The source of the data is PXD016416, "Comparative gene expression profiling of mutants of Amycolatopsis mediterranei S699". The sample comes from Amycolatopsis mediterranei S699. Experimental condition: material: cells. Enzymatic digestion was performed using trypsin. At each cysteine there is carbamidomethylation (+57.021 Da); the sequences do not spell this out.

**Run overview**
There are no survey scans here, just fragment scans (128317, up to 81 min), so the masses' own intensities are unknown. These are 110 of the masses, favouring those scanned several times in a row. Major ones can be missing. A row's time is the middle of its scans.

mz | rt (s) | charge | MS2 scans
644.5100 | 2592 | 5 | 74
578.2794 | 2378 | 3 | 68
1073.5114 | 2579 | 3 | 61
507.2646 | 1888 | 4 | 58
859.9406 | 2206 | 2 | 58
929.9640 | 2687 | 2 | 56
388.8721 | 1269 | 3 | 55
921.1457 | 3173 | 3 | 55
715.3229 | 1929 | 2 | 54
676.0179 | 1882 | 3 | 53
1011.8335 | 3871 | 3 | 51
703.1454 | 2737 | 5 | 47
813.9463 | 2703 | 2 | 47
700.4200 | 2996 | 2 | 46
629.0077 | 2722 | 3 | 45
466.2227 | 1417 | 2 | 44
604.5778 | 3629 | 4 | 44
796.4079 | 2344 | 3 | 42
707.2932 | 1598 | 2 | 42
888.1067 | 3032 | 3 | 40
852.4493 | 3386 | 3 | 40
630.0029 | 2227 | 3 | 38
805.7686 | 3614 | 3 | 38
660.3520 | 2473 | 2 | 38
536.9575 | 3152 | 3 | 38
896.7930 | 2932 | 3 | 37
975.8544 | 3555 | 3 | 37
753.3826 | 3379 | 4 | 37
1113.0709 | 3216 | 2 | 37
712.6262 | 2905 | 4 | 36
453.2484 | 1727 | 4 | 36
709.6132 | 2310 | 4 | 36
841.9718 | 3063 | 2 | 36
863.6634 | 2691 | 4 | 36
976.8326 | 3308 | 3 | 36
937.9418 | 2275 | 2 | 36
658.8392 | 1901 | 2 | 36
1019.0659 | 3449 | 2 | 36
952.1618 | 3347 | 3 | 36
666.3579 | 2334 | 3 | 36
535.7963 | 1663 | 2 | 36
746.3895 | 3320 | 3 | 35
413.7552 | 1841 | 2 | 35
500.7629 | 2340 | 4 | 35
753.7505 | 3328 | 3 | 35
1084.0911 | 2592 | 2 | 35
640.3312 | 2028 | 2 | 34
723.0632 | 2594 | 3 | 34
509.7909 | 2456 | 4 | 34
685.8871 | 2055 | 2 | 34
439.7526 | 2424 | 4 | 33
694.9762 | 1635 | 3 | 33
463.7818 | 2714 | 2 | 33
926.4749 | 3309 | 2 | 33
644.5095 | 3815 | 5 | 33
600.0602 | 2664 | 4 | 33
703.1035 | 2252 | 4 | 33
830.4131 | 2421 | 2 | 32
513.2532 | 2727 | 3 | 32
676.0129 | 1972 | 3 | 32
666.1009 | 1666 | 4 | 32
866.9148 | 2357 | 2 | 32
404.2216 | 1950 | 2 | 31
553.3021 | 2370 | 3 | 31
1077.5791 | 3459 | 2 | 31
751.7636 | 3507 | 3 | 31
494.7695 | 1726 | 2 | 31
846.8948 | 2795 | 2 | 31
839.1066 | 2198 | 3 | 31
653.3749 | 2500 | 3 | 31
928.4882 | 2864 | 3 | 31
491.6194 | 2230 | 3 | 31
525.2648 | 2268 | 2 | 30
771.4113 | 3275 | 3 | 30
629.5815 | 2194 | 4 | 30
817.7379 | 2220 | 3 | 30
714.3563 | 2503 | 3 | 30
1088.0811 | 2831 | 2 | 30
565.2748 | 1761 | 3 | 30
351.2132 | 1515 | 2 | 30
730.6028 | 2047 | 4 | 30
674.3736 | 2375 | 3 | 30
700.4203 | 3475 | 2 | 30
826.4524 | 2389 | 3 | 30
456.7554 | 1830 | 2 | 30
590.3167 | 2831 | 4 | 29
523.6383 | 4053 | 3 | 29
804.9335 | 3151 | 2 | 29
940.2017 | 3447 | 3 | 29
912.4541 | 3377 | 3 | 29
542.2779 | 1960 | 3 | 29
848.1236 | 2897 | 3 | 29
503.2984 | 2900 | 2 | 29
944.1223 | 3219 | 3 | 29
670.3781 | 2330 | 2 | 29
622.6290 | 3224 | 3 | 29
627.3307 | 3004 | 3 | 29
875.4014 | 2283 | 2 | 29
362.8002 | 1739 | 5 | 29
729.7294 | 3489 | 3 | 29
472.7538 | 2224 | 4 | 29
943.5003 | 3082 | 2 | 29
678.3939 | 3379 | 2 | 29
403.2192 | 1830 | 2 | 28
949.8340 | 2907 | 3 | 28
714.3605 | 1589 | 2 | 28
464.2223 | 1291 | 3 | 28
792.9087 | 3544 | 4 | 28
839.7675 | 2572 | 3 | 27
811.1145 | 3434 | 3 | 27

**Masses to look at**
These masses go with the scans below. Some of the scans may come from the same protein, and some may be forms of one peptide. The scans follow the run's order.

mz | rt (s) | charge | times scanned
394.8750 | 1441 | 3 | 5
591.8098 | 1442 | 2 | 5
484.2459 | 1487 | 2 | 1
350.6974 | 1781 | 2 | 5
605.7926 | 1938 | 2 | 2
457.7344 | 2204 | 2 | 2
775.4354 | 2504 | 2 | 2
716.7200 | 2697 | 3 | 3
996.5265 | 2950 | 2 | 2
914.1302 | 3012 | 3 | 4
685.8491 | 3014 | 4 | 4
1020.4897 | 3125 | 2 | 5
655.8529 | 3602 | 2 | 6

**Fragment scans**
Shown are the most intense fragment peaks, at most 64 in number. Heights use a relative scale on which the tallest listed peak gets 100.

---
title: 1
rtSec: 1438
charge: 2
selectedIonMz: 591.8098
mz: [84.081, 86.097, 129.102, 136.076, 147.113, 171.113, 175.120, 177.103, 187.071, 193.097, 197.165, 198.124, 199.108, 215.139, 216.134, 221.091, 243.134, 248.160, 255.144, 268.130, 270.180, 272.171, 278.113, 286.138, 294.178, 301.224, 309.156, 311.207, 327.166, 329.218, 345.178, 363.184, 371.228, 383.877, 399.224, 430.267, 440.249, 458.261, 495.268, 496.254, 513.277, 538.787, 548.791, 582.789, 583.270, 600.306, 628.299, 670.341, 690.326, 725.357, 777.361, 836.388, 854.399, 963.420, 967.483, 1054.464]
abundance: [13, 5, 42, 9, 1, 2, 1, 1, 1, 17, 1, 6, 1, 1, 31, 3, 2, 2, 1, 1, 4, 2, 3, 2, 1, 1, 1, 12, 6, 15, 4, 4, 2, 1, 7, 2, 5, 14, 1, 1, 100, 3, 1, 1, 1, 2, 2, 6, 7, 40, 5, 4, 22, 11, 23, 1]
Candidate: SKIEPDPGSPR
Estimated confidence: 99%
From: Sensory transduction protein RegX3 (RAM_02365, A0A9R0NQX1)
Fragment assignments: y1 (175.120), y2 (272.171), y5 (513.277), y6 (628.299), y7 (725.357), y7++ (363.184), y8 (854.399), y9 (967.483), b2 (216.134), b3 (329.218), b4 (458.261), b6 (670.341), y2-NH3 (255.144), y5-H2O (495.268), y5-NH3 (496.254), y8-H2O (836.388), b2-H2O (198.124), b2-NH3 (199.108), b3-H2O (311.207), b4-H2O (440.249), a3 (301.224), a4 (430.267), IE-CO internal (215.139), IE internal (243.134), KIE internal (371.228), imm. K-NH3 (84.081), imm. L/I (86.097)

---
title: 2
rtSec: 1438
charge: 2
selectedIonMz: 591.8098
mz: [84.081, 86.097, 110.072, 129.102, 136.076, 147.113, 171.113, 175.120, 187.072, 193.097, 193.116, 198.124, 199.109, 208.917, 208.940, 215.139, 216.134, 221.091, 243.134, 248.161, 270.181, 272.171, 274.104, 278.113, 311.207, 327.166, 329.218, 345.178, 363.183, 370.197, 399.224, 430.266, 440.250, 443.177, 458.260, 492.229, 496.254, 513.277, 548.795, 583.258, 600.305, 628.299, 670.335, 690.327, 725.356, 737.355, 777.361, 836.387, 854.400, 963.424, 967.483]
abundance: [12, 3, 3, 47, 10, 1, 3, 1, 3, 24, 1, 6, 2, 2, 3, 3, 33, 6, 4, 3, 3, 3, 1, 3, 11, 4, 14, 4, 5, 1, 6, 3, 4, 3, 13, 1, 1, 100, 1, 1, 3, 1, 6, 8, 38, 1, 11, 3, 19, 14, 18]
The same precursor as scan 1 and at about the same time. The peaks in common include scan 1's y1, y2, y5, y6, y7, y7++, y8 and y9.
Candidate: SKIEPDPGSPR
Estimated confidence: 99%
From: Sensory transduction protein RegX3 (RAM_02365, A0A9R0NQX1)
Fragment assignments: y1 (175.120), y2 (272.171), y5 (513.277), y6 (628.299), y7 (725.356), y7++ (363.183), y8 (854.400), y9 (967.483), b2 (216.134), b3 (329.218), b4 (458.260), b6 (670.335), y5-NH3 (496.254), y8-H2O (836.387), b2-H2O (198.124), b2-NH3 (199.109), b3-H2O (311.207), b4-H2O (440.250), a4 (430.266), IE-CO internal (215.139), IE internal (243.134), imm. K-NH3 (84.081), imm. L/I (86.097)

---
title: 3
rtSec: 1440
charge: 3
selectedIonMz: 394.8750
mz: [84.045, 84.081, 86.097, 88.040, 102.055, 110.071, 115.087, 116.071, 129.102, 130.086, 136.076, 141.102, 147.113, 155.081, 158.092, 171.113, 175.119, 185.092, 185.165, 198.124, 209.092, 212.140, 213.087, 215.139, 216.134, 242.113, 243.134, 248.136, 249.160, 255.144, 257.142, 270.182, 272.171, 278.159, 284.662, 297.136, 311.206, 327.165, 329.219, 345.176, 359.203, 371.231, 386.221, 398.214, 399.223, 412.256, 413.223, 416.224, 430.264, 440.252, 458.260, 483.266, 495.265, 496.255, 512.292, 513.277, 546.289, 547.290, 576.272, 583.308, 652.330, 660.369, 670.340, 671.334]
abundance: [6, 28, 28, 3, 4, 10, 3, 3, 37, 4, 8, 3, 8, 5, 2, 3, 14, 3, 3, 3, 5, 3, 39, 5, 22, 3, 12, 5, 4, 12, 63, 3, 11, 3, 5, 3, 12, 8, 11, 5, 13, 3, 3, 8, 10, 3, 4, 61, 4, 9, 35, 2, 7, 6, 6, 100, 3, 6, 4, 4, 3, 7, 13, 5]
Same neutral mass as scan 1, at another charge and at about the same time. Shared peaks include scan 1's b2, b3, b4, b6, y1, y2 and y5.
Candidate: SKIEPDPGSPR
Estimated confidence: 99%
From: Sensory transduction protein RegX3 (RAM_02365, A0A9R0NQX1)
Fragment assignments: y1 (175.119), y2 (272.171), y3 (359.203), y4 (416.224), y5 (513.277), y5++ (257.142), b2 (216.134), b3 (329.219), b4 (458.260), b5++ (278.159), b6 (670.340), y1-NH3 (158.092), y2-NH3 (255.144), y4-H2O (398.214), y5-H2O (495.265), y5-NH3 (496.255), y5-H2O++ (248.136), b2-H2O (198.124), b3-H2O (311.206), b4-H2O (440.252), b6-H2O (652.330), a4 (430.264), PG internal (155.081), SP internal (185.092), PD internal (213.087), IE-CO internal (215.139), PGS internal (242.113), IE internal (243.134), KIE internal (371.231), imm. E-H2O (84.045), imm. K-NH3 (84.081), imm. L/I (86.097), imm. D (88.040), imm. E (102.055)

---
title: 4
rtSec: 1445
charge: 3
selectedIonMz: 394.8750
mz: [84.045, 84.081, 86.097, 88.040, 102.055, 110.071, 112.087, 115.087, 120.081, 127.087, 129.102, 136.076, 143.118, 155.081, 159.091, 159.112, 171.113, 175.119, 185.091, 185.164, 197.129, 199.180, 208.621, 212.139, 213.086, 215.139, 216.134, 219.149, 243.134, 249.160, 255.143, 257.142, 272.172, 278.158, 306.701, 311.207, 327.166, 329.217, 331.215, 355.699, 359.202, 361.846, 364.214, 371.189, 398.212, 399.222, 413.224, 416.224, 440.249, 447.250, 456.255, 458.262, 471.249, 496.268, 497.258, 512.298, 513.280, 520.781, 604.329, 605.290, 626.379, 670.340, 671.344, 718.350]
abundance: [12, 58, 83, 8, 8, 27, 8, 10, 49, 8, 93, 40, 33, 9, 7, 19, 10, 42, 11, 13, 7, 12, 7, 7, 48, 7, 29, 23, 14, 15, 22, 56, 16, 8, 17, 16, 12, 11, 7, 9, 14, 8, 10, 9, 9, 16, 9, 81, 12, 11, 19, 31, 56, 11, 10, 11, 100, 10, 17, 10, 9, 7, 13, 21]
Same precursor as scan 3 and at about the same time. Shared peaks include that scan's b5++, b6, y1, y2, y3, y4, y5 and y5++.
Candidate: SKIEPDPGSPR
Estimated confidence: 99%
From: Sensory transduction protein RegX3 (RAM_02365, A0A9R0NQX1)
Fragment assignments: y1 (175.119), y2 (272.172), y3 (359.202), y4 (416.224), y5 (513.280), y5++ (257.142), b2 (216.134), b3 (329.217), b4 (458.262), b5++ (278.158), b6 (670.340), y2-NH3 (255.143), y4-H2O (398.212), b3-H2O (311.207), b4-H2O (440.249), imm. E-H2O (84.045), imm. K-NH3 (84.081), imm. L/I (86.097), imm. D (88.040), imm. E (102.055), imm. R-NH3 (112.087)

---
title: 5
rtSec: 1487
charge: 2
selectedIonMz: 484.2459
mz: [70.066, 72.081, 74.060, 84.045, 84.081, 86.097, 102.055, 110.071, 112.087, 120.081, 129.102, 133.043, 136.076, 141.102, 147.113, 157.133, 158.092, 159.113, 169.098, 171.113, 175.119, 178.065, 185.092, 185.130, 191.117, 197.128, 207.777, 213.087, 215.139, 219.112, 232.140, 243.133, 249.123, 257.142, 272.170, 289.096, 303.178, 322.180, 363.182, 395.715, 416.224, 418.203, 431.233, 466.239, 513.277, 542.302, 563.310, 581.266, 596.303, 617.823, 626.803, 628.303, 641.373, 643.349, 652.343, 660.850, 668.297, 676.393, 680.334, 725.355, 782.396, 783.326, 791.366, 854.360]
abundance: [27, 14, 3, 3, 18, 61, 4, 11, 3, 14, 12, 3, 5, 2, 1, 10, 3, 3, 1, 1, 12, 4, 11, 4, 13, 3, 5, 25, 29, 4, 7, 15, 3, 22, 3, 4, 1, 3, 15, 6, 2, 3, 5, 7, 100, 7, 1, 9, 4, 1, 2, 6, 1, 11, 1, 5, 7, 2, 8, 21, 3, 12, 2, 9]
Against scan 3, this peptide measures about 215.13 Da lighter. The peaks in common include that scan's y1, y2, y4, y5 and y5++. Moved by the same mass: that scan's b4 to 243.133 (b2 here).
Candidate: IEPDPGSPR
Estimated confidence: 99%
From: Sensory transduction protein RegX3 (RAM_02365, A0A9R0NQX1)
Fragment assignments: y1 (175.119), y2 (272.170), y4 (416.224), y5 (513.277), y5++ (257.142), y6 (628.303), y7 (725.355), y7++ (363.182), b2 (243.133), y1-NH3 (158.092), a2 (215.139), SP internal (185.092), PD internal (213.087), imm. P (70.066), imm. E-H2O (84.045), imm. L/I (86.097), imm. E (102.055), imm. R-NH3 (112.087)
Further peaks fit a co-eluting peptide: IADSYGGER, 2+, precursor 484.23. Ions: b2 (185.130), y4 (418.203), y5 (581.266), y6 (668.297), y7 (783.326), y8 (854.360)

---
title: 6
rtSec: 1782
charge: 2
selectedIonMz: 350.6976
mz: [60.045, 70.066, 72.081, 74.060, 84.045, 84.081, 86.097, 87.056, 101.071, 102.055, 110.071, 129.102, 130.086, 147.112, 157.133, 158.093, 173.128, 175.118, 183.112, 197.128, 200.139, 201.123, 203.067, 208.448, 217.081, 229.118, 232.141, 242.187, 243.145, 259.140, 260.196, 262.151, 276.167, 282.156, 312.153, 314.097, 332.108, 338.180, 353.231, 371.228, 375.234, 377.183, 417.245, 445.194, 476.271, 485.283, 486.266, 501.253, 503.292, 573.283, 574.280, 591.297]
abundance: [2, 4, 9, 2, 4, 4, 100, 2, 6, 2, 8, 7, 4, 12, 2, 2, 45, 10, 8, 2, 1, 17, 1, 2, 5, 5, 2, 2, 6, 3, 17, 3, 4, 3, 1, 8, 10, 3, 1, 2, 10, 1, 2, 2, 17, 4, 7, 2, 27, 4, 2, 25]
Candidate: no confident match

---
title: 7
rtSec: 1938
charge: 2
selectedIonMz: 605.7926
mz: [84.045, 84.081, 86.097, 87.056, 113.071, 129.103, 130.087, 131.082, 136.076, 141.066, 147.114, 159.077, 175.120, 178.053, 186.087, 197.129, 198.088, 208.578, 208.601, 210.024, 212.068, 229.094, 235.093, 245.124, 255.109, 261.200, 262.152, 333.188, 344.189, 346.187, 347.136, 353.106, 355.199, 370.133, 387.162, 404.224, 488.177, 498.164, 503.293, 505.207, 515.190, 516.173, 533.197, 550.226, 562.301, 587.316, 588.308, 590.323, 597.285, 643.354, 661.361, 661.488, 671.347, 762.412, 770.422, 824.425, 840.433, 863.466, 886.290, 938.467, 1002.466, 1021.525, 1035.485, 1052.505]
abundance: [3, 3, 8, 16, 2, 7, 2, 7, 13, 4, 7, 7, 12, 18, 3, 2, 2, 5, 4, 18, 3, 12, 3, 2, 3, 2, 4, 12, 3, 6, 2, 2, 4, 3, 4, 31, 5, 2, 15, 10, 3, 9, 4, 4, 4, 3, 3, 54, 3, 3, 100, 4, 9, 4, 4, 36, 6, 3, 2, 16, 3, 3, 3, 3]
Candidate: GTNNYASVAASR
Estimated confidence: 99%
From: Trypsin-like serine protease (RAM_14115, A0A9R0NVC9)
Fragment assignments: y1 (175.120), y2 (262.152), y3 (333.188), y4 (404.224), y5 (503.293), y6 (590.323), y7 (661.361), y8 (824.425), y9 (938.467), y10 (1052.505), b2 (159.077), b4 (387.162), b5 (550.226), y7-H2O (643.354), y10-NH3 (1035.485), b2-H2O (141.066), b3-H2O (255.109), b4-NH3 (370.133), b5-NH3 (533.197), a2 (131.082), a3 (245.124), parent-NH3++ (597.285), NN internal (229.094), imm. N (87.056), imm. Y (136.076)

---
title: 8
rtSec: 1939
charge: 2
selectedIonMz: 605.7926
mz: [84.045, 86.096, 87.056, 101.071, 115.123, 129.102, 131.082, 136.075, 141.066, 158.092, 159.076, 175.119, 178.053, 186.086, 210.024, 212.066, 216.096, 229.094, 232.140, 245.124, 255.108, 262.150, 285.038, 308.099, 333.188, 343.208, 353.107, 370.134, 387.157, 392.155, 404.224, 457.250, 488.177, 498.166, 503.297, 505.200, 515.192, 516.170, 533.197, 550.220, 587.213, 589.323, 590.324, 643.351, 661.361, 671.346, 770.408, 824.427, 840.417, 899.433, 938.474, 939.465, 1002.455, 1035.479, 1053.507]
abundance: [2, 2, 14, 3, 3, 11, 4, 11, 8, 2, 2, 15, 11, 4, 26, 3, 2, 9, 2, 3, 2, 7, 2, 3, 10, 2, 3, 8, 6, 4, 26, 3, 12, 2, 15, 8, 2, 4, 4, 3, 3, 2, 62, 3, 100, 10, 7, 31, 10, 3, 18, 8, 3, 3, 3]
Same precursor as scan 7 and at about the same time. Recurring here: that scan's y2, y3, y4, y5, y6, y7, y8 and y9.
Candidate: GTNNYASVAASR
Estimated confidence: 99%
From: Trypsin-like serine protease (RAM_14115, A0A9R0NVC9)
Fragment assignments: y1 (175.119), y2 (262.150), y3 (333.188), y4 (404.224), y5 (503.297), y6 (590.324), y7 (661.361), y8 (824.427), y9 (938.474), b2 (159.076), b4 (387.157), b5 (550.220), y1-NH3 (158.092), y7-H2O (643.351), y10-NH3 (1035.479), b2-H2O (141.066), b3-H2O (255.108), b4-NH3 (370.134), b5-NH3 (533.197), a2 (131.082), a3 (245.124), TN internal (216.096), NN internal (229.094), NNY internal (392.155), imm. N (87.056), imm. Y (136.075)

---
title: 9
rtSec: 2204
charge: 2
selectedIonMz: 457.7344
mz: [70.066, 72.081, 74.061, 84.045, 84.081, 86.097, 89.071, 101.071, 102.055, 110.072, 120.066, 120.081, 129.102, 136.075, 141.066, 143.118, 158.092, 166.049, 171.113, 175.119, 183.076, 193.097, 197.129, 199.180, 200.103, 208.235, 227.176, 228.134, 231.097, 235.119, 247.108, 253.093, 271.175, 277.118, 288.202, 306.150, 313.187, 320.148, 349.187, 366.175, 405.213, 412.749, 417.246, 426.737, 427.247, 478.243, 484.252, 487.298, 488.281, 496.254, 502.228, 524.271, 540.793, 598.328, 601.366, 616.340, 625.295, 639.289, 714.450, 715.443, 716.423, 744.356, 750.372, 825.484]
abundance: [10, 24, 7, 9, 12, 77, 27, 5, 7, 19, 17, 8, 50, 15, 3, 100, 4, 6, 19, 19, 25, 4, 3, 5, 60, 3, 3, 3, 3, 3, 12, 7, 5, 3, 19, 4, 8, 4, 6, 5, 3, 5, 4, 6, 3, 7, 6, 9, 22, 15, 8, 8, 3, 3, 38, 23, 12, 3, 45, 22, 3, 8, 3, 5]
Candidate: GLGYKFET
Estimated confidence: 95%
From: Sensory transduction protein RegX3 (RAM_02365, A0A9R0NQX1)
Fragment assignments: y1 (120.066), y4 (524.271), y6 (744.356), b2 (171.113), b3 (228.134), y1-H2O (102.055), y2-H2O (231.097), a2 (143.118), GYK internal (349.187), KFE internal (405.213), GYKF internal (496.254), imm. T (74.061), imm. E-H2O (84.045), imm. K-NH3 (84.081), imm. L/I (86.097), imm. F (120.081), imm. Y (136.075)
Further peaks fit a co-eluting peptide: AQIIAELR, 2+, precursor 457.28. Ions: y1 (175.119), b2 (200.103), y2 (288.202), b3 (313.187), y3 (417.246), y4 (488.281), y5 (601.366), y6 (714.450)

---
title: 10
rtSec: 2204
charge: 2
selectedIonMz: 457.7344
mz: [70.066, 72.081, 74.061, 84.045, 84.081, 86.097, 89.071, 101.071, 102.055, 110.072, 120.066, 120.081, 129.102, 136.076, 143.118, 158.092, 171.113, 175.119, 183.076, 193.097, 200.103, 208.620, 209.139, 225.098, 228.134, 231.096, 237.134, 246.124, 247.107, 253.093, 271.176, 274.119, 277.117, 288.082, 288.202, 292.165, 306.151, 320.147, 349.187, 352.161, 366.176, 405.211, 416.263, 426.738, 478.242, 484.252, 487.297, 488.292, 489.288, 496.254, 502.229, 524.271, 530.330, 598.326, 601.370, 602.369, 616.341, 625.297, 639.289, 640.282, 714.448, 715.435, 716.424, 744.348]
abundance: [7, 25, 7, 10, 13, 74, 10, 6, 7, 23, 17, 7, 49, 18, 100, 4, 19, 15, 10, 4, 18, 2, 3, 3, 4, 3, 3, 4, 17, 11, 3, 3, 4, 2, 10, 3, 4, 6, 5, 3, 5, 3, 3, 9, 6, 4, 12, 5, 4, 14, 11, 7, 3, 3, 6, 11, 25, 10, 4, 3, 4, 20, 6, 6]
Same precursor as scan 9 and at about the same time. Recurring here: scan 9's b2, b3, y1 and y4.
Candidate: GLGYKFET
Estimated confidence: 90%
From: Sensory transduction protein RegX3 (RAM_02365, A0A9R0NQX1)
Fragment assignments: y1 (120.066), y4 (524.271), b2 (171.113), b3 (228.134), y1-H2O (102.055), y2-H2O (231.096), a2 (143.118), GYK internal (349.187), KFE internal (405.211), GYKF internal (496.254), imm. T (74.061), imm. E-H2O (84.045), imm. K-NH3 (84.081), imm. L/I (86.097), imm. F (120.081), imm. Y (136.076)

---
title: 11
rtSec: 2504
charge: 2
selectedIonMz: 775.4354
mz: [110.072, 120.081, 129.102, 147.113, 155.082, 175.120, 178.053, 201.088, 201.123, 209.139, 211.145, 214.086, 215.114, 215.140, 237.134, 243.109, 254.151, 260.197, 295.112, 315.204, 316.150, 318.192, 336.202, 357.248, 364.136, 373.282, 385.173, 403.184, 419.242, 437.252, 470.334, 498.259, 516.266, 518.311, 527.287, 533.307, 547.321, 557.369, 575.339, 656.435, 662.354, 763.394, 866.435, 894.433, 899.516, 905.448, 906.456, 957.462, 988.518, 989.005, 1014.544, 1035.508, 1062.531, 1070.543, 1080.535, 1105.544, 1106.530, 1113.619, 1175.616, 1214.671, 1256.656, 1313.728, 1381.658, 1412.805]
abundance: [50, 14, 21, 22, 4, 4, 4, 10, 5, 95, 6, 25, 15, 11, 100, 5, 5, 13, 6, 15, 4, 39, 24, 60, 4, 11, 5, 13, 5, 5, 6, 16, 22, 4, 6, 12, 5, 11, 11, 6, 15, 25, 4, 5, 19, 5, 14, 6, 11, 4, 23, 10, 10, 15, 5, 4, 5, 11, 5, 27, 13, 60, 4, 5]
Candidate: HVVTVDGADVSLPLK
Estimated confidence: 99%
From: Sensory transduction protein RegX3 (RAM_02365, A0A9R0NQX1)
Fragment assignments: y1 (147.113), y2 (260.197), y3 (357.248), y4 (470.334), y5 (557.369), y6 (656.435), y9 (899.516), y10 (1014.544), y11 (1113.619), y12 (1214.671), y13 (1313.728), y14 (1412.805), b2 (237.134), b3 (336.202), b4 (437.252), b9 (894.433), b11 (1080.535), y1-H2O (129.102), b3-H2O (318.192), b4-H2O (419.242), b5-H2O (518.311), b11-H2O (1062.531), b12-H2O (1175.616), a2 (209.139), a9 (866.435), VT internal (201.123), LP internal (211.145), TVD internal (316.150), imm. H (110.072)

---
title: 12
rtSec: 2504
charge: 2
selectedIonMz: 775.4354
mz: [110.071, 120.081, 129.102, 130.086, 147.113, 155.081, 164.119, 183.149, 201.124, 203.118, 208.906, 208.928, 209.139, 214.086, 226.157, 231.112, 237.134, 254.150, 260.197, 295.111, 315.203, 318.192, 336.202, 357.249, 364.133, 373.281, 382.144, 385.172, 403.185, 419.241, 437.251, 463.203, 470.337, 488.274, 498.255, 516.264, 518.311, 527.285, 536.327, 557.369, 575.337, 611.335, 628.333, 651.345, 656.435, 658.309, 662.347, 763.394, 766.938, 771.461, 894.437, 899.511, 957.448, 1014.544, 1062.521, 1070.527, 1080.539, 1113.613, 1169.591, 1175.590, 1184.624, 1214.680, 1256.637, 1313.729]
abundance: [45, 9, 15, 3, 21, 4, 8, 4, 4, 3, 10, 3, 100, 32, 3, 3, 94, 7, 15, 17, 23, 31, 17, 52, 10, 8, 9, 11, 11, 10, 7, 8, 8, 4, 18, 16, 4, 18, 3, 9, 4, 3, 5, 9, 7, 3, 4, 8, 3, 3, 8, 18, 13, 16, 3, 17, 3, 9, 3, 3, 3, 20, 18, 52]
Same precursor as scan 11 and at about the same time. Recurring here: that scan's y4, y5, y6, y9, y10, y11, y12 and y13.
Candidate: HVVTVDGADVSLPLK
Estimated confidence: 99%
From: Sensory transduction protein RegX3 (RAM_02365, A0A9R0NQX1)
Fragment assignments: y1 (147.113), y2 (260.197), y3 (357.249), y4 (470.337), y5 (557.369), y6 (656.435), y7 (771.461), y9 (899.511), y10 (1014.544), y11 (1113.613), y12 (1214.680), y13 (1313.729), b2 (237.134), b3 (336.202), b4 (437.251), b5 (536.327), b6 (651.345), b9 (894.437), b11 (1080.539), y1-H2O (129.102), y1-NH3 (130.086), b3-H2O (318.192), b4-H2O (419.241), b5-H2O (518.311), b11-H2O (1062.521), b12-H2O (1175.590), a2 (209.139), VT internal (201.124), imm. H (110.071)
Further peaks fit a co-eluting peptide: FM[+15.9949]SVIDDVTPDPAK, 2+, precursor 775.87. Ions: b2 (295.111), y3 (315.203), b3 (382.144), y5 (527.285), y6 (628.333), y9 (957.448), y12 (1256.637)

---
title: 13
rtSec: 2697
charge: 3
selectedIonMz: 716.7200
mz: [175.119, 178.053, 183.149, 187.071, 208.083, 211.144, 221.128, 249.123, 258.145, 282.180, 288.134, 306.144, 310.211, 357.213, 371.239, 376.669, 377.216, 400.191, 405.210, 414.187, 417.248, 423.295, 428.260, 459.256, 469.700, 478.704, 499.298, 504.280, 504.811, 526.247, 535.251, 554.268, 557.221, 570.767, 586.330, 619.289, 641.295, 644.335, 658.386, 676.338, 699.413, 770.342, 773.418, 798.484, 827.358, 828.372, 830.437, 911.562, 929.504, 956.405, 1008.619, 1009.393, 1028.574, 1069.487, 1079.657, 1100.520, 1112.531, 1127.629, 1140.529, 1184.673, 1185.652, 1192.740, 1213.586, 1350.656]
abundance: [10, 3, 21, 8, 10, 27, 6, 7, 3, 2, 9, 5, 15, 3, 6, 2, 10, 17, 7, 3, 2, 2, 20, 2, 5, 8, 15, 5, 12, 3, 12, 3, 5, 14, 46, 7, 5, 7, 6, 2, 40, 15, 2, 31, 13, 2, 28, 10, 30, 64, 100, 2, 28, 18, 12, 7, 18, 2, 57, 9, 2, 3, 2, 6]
Candidate: RGGEPGSEGELAPLVLSAGPVR
Estimated confidence: 99%
From: Sensory transduction protein RegX3 (RAM_02365, A0A9R0NQX1)
Fragment assignments: y1 (175.119), y3 (371.239), y4 (428.260), y5 (499.298), y6 (586.330), y7 (699.413), y8 (798.484), y9 (911.562), y10 (1008.619), y10++ (504.811), y11 (1079.657), y12 (1192.740), b4 (400.191), b5++ (249.123), b6 (554.268), b7 (641.295), b8 (770.342), b9 (827.358), b9++ (414.187), b10 (956.405), b10++ (478.704), b11 (1069.487), b11++ (535.251), b12 (1140.529), b12++ (570.767), b13++ (619.289), b14 (1350.656), b8-H2O++ (376.669), b10-H2O++ (469.700), b11-H2O++ (526.247), a12 (1112.531), PL-CO internal (183.149), GE internal (187.071), PL internal (211.144), LAP internal (282.180), PLV internal (310.211), PLVL internal (423.295), PGSEGE internal (557.221)
Further peaks fit a co-eluting peptide: FTGVVVGDAAVLER, 2+, precursor 716.89. Ions: b3 (306.144), b4 (405.210), y3 (417.248), b5 (504.280), y6 (658.386), y7 (773.418), y8 (830.437), y9 (929.504), y10 (1028.574)

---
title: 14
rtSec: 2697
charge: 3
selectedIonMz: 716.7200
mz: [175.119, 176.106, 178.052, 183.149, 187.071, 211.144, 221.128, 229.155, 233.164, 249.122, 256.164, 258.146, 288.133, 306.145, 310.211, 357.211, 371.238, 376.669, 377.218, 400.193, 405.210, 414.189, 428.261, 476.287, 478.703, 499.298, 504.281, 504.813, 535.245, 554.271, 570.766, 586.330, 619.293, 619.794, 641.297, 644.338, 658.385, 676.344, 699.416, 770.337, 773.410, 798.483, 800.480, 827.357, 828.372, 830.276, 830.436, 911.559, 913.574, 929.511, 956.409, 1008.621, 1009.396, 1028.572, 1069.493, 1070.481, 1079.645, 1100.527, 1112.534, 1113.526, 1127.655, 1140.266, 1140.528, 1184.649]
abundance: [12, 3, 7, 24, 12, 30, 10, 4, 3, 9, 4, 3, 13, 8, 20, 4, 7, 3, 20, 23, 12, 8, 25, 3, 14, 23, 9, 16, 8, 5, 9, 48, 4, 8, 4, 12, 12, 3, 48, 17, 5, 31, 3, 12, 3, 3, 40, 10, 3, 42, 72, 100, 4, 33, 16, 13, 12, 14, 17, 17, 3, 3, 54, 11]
Same precursor as scan 13 and at about the same time. The peaks in common include that scan's y5, y6, y7, y8, y9, y10, y10++ and y11.
Candidate: RGGEPGSEGELAPLVLSAGPVR
Estimated confidence: 99%
From: Sensory transduction protein RegX3 (RAM_02365, A0A9R0NQX1)
Fragment assignments: y1 (175.119), y3 (371.238), y4 (428.261), y5 (499.298), y6 (586.330), y7 (699.416), y8 (798.483), y9 (911.559), y10 (1008.621), y10++ (504.813), y11 (1079.645), b4 (400.193), b5++ (249.122), b6 (554.271), b7 (641.297), b8 (770.337), b9 (827.357), b9++ (414.189), b10 (956.409), b10++ (478.703), b11 (1069.493), b11++ (535.245), b12 (1140.528), b12++ (570.766), b13++ (619.293), b8-H2O++ (376.669), b16-NH3++ (773.410), a12 (1112.534), PL-CO internal (183.149), GE internal (187.071), PL internal (211.144), PLV internal (310.211)
Further peaks fit a co-eluting peptide: FTGVVVGDAAVLER, 2+, precursor 716.89. Ions: b3 (306.145), b4 (405.210), b5 (504.281), y6 (658.385), y8 (830.436), y10 (1028.572)

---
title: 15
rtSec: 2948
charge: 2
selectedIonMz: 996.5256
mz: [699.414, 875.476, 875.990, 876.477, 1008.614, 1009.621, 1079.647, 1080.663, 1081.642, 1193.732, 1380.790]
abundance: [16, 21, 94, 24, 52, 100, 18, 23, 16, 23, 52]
Relative to scan 13, this peptide measures about 156.10 Da lighter. The peaks in common include that scan's y7, y10 and y11.
Candidate: GGEPGSEGELAPLVLSAGPVR
Estimated confidence: 60%
From: Sensory transduction protein RegX3 (RAM_02365, A0A9R0NQX1), if the peptide is right
Fragment assignments: y7 (699.414), y10 (1008.614), y11 (1079.647)

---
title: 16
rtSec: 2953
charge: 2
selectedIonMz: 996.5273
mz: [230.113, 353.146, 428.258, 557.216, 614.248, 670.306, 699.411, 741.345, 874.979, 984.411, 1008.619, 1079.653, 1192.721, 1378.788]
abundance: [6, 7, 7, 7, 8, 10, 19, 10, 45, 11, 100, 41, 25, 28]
Compared with scan 13, the neutral mass is about 156.10 Da lighter. The peaks in common include scan 13's y4, y7, y10, y11 and y12. Moved by the same mass: scan 13's b8 to 614.248 (b7 here), b12 to 984.411 (b11 here).
Candidate: GGEPGSEGELAPLVLSAGPVR
Estimated confidence: 90%
From: Sensory transduction protein RegX3 (RAM_02365, A0A9R0NQX1)
Fragment assignments: y4 (428.258), y7 (699.411), y10 (1008.619), y11 (1079.653), y12 (1192.721), y14 (1378.788), y18++ (874.979), b7 (614.248), b11 (984.411), PGSEGE internal (557.216)

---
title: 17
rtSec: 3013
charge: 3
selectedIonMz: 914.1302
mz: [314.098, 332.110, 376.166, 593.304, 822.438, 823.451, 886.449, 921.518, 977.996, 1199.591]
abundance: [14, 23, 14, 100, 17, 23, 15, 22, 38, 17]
Candidate: DSEIDKVVGLELGADDYVTKPYSAR
Estimated confidence: 90%
From: Sensory transduction protein RegX3 (RAM_02365, A0A9R0NQX1)
Fragment assignments: y5 (593.304), y7 (822.438), y8 (921.518), y10 (1199.591), b3 (332.110), b8 (886.449), b3-H2O (314.098)

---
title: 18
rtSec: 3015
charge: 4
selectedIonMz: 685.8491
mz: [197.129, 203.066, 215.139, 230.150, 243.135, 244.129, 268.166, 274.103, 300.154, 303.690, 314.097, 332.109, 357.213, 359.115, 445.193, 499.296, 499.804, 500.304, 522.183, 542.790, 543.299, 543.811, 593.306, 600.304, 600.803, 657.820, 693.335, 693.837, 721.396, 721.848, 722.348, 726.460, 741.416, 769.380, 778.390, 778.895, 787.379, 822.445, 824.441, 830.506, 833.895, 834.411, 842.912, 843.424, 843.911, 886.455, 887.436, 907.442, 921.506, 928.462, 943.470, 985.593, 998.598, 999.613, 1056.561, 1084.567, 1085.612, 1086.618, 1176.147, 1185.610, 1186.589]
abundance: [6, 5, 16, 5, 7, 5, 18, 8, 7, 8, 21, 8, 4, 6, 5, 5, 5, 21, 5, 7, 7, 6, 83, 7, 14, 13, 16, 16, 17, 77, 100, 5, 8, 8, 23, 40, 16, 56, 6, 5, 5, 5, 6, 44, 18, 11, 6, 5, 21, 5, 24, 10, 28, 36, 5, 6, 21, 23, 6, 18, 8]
Same neutral mass as scan 17, at another charge and at about the same time. Shared peaks include that scan's b3, b8, y5, y7 and y8.
Candidate: DSEIDKVVGLELGADDYVTKPYSAR
Estimated confidence: 99%
From: Sensory transduction protein RegX3 (RAM_02365, A0A9R0NQX1)
Fragment assignments: y5 (593.306), y6 (721.396), y7 (822.445), y8 (921.506), y9 (1084.567), y9++ (542.790), y10++ (600.304), y11++ (657.820), y12++ (693.335), y13++ (721.848), y14++ (778.390), y15++ (842.912), b2 (203.066), b3 (332.109), b4 (445.193), b7 (787.379), b8 (886.455), b9 (943.470), b10 (1056.561), b11 (1185.610), y15-H2O++ (833.895), y15-NH3++ (834.411), b3-H2O (314.097), b7-H2O (769.380), EI-CO internal (215.139), TK internal (230.150), EI internal (243.135), DK internal (244.129), GLE internal (300.154), IDK internal (357.213), y12++ isotope (693.837), y13++ isotope (722.348), y14++ isotope (778.895)

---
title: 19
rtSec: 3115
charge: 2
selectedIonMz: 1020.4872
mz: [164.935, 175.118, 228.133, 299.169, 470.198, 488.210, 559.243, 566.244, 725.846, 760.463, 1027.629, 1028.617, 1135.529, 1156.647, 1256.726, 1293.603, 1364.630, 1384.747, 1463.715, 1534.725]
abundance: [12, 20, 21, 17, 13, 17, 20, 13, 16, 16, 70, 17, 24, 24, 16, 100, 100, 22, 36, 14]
Candidate: EGFTAAVAGTGQAALEEFDR
Estimated confidence: 90%
From: Sensory transduction protein RegX3 (RAM_02365, A0A9R0NQX1)
Fragment assignments: y1 (175.118), y4 (566.244), y10 (1135.529), y12 (1293.603), y13 (1364.630), y14 (1463.715), y15 (1534.725), b5-H2O (488.210), b6-H2O (559.243), VAG internal (228.133), AVAG internal (299.169)

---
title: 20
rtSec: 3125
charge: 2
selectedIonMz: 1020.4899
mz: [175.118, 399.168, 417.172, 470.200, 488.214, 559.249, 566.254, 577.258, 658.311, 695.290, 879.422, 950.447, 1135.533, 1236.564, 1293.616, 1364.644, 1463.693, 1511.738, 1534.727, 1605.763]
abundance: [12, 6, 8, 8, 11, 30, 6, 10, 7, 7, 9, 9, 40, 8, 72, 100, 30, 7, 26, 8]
Same precursor as scan 19 and at about the same time. The peaks in common include scan 19's y1, y4, y10, y12, y13, y14 and y15.
Candidate: EGFTAAVAGTGQAALEEFDR
Estimated confidence: 99%
From: Sensory transduction protein RegX3 (RAM_02365, A0A9R0NQX1)
Fragment assignments: y1 (175.118), y4 (566.254), y5 (695.290), y7 (879.422), y8 (950.447), y10 (1135.533), y11 (1236.564), y12 (1293.616), y13 (1364.644), y14 (1463.693), y15 (1534.727), y16 (1605.763), b6 (577.258), b4-H2O (417.172), b5-H2O (488.214), b6-H2O (559.249), b7-H2O (658.311)

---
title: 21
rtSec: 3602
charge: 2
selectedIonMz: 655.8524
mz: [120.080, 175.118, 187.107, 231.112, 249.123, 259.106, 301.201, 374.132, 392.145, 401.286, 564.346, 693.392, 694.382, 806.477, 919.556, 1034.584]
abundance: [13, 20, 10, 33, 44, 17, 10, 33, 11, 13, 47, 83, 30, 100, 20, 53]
Candidate: EFDLLEYLLR
Estimated confidence: 99%
From: Sensory transduction protein RegX3 (RAM_02365, A0A9R0NQX1)
Fragment assignments: y1 (175.118), y3 (401.286), y4 (564.346), y5 (693.392), y6 (806.477), y7 (919.556), y8 (1034.584), b3 (392.145), b2-H2O (259.106), b3-H2O (374.132), a2 (249.123), imm. F (120.080)

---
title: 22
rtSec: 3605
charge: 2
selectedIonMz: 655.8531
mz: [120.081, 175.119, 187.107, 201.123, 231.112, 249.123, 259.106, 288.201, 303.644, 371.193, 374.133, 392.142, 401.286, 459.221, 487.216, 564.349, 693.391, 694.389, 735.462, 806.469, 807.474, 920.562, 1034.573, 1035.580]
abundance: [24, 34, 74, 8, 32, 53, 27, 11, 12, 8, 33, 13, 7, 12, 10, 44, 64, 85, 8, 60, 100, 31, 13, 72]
The same precursor as scan 21 and at about the same time. Shared peaks include scan 21's b3, y1, y3, y4, y5, y6 and y8.
Candidate: EFDLLEYLLR
Estimated confidence: 99%
From: Sensory transduction protein RegX3 (RAM_02365, A0A9R0NQX1)
Fragment assignments: y1 (175.119), y2 (288.201), y3 (401.286), y4 (564.349), y5 (693.391), y6 (806.469), y8 (1034.573), b3 (392.142), b2-H2O (259.106), b3-H2O (374.133), b4-H2O (487.216), a2 (249.123), imm. F (120.081)

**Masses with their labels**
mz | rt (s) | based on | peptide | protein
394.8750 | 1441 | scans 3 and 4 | SKIEPDPGSPR | Sensory transduction protein RegX3 (A0A9R0NQX1)
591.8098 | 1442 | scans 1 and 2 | SKIEPDPGSPR | Sensory transduction protein RegX3 (A0A9R0NQX1)
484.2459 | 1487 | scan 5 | IEPDPGSPR | Sensory transduction protein RegX3 (A0A9R0NQX1)
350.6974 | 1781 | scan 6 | not assigned | -
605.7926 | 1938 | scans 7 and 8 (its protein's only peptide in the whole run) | GTNNYASVAASR | Trypsin-like serine protease (A0A9R0NVC9) (rests on one peptide)
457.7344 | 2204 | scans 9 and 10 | GLGYKFET | Sensory transduction protein RegX3 (A0A9R0NQX1)
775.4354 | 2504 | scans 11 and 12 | HVVTVDGADVSLPLK | Sensory transduction protein RegX3 (A0A9R0NQX1)
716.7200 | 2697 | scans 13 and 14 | RGGEPGSEGELAPLVLSAGPVR | Sensory transduction protein RegX3 (A0A9R0NQX1)
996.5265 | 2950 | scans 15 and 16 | GGEPGSEGELAPLVLSAGPVR | Sensory transduction protein RegX3 (A0A9R0NQX1)
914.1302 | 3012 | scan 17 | DSEIDKVVGLELGADDYVTKPYSAR | Sensory transduction protein RegX3 (A0A9R0NQX1)
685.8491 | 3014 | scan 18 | DSEIDKVVGLELGADDYVTKPYSAR | Sensory transduction protein RegX3 (A0A9R0NQX1)
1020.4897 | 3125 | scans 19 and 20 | EGFTAAVAGTGQAALEEFDR | Sensory transduction protein RegX3 (A0A9R0NQX1)
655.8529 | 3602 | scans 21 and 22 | EFDLLEYLLR | Sensory transduction protein RegX3 (A0A9R0NQX1)

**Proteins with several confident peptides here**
- Scans 1, 2, 3, 4, 5, 9, 10, 11, 12, 13, 14, 16, 17, 18, 19, 20, 21 and 22: 9 peptides of Sensory transduction protein RegX3 (RAM_02365, A0A9R0NQX1). These scans cover residues 24-43, 82-106, 118-139, 145-169, 205-215 and 222-229 of its 229 residues. Scan 15 may belong here too.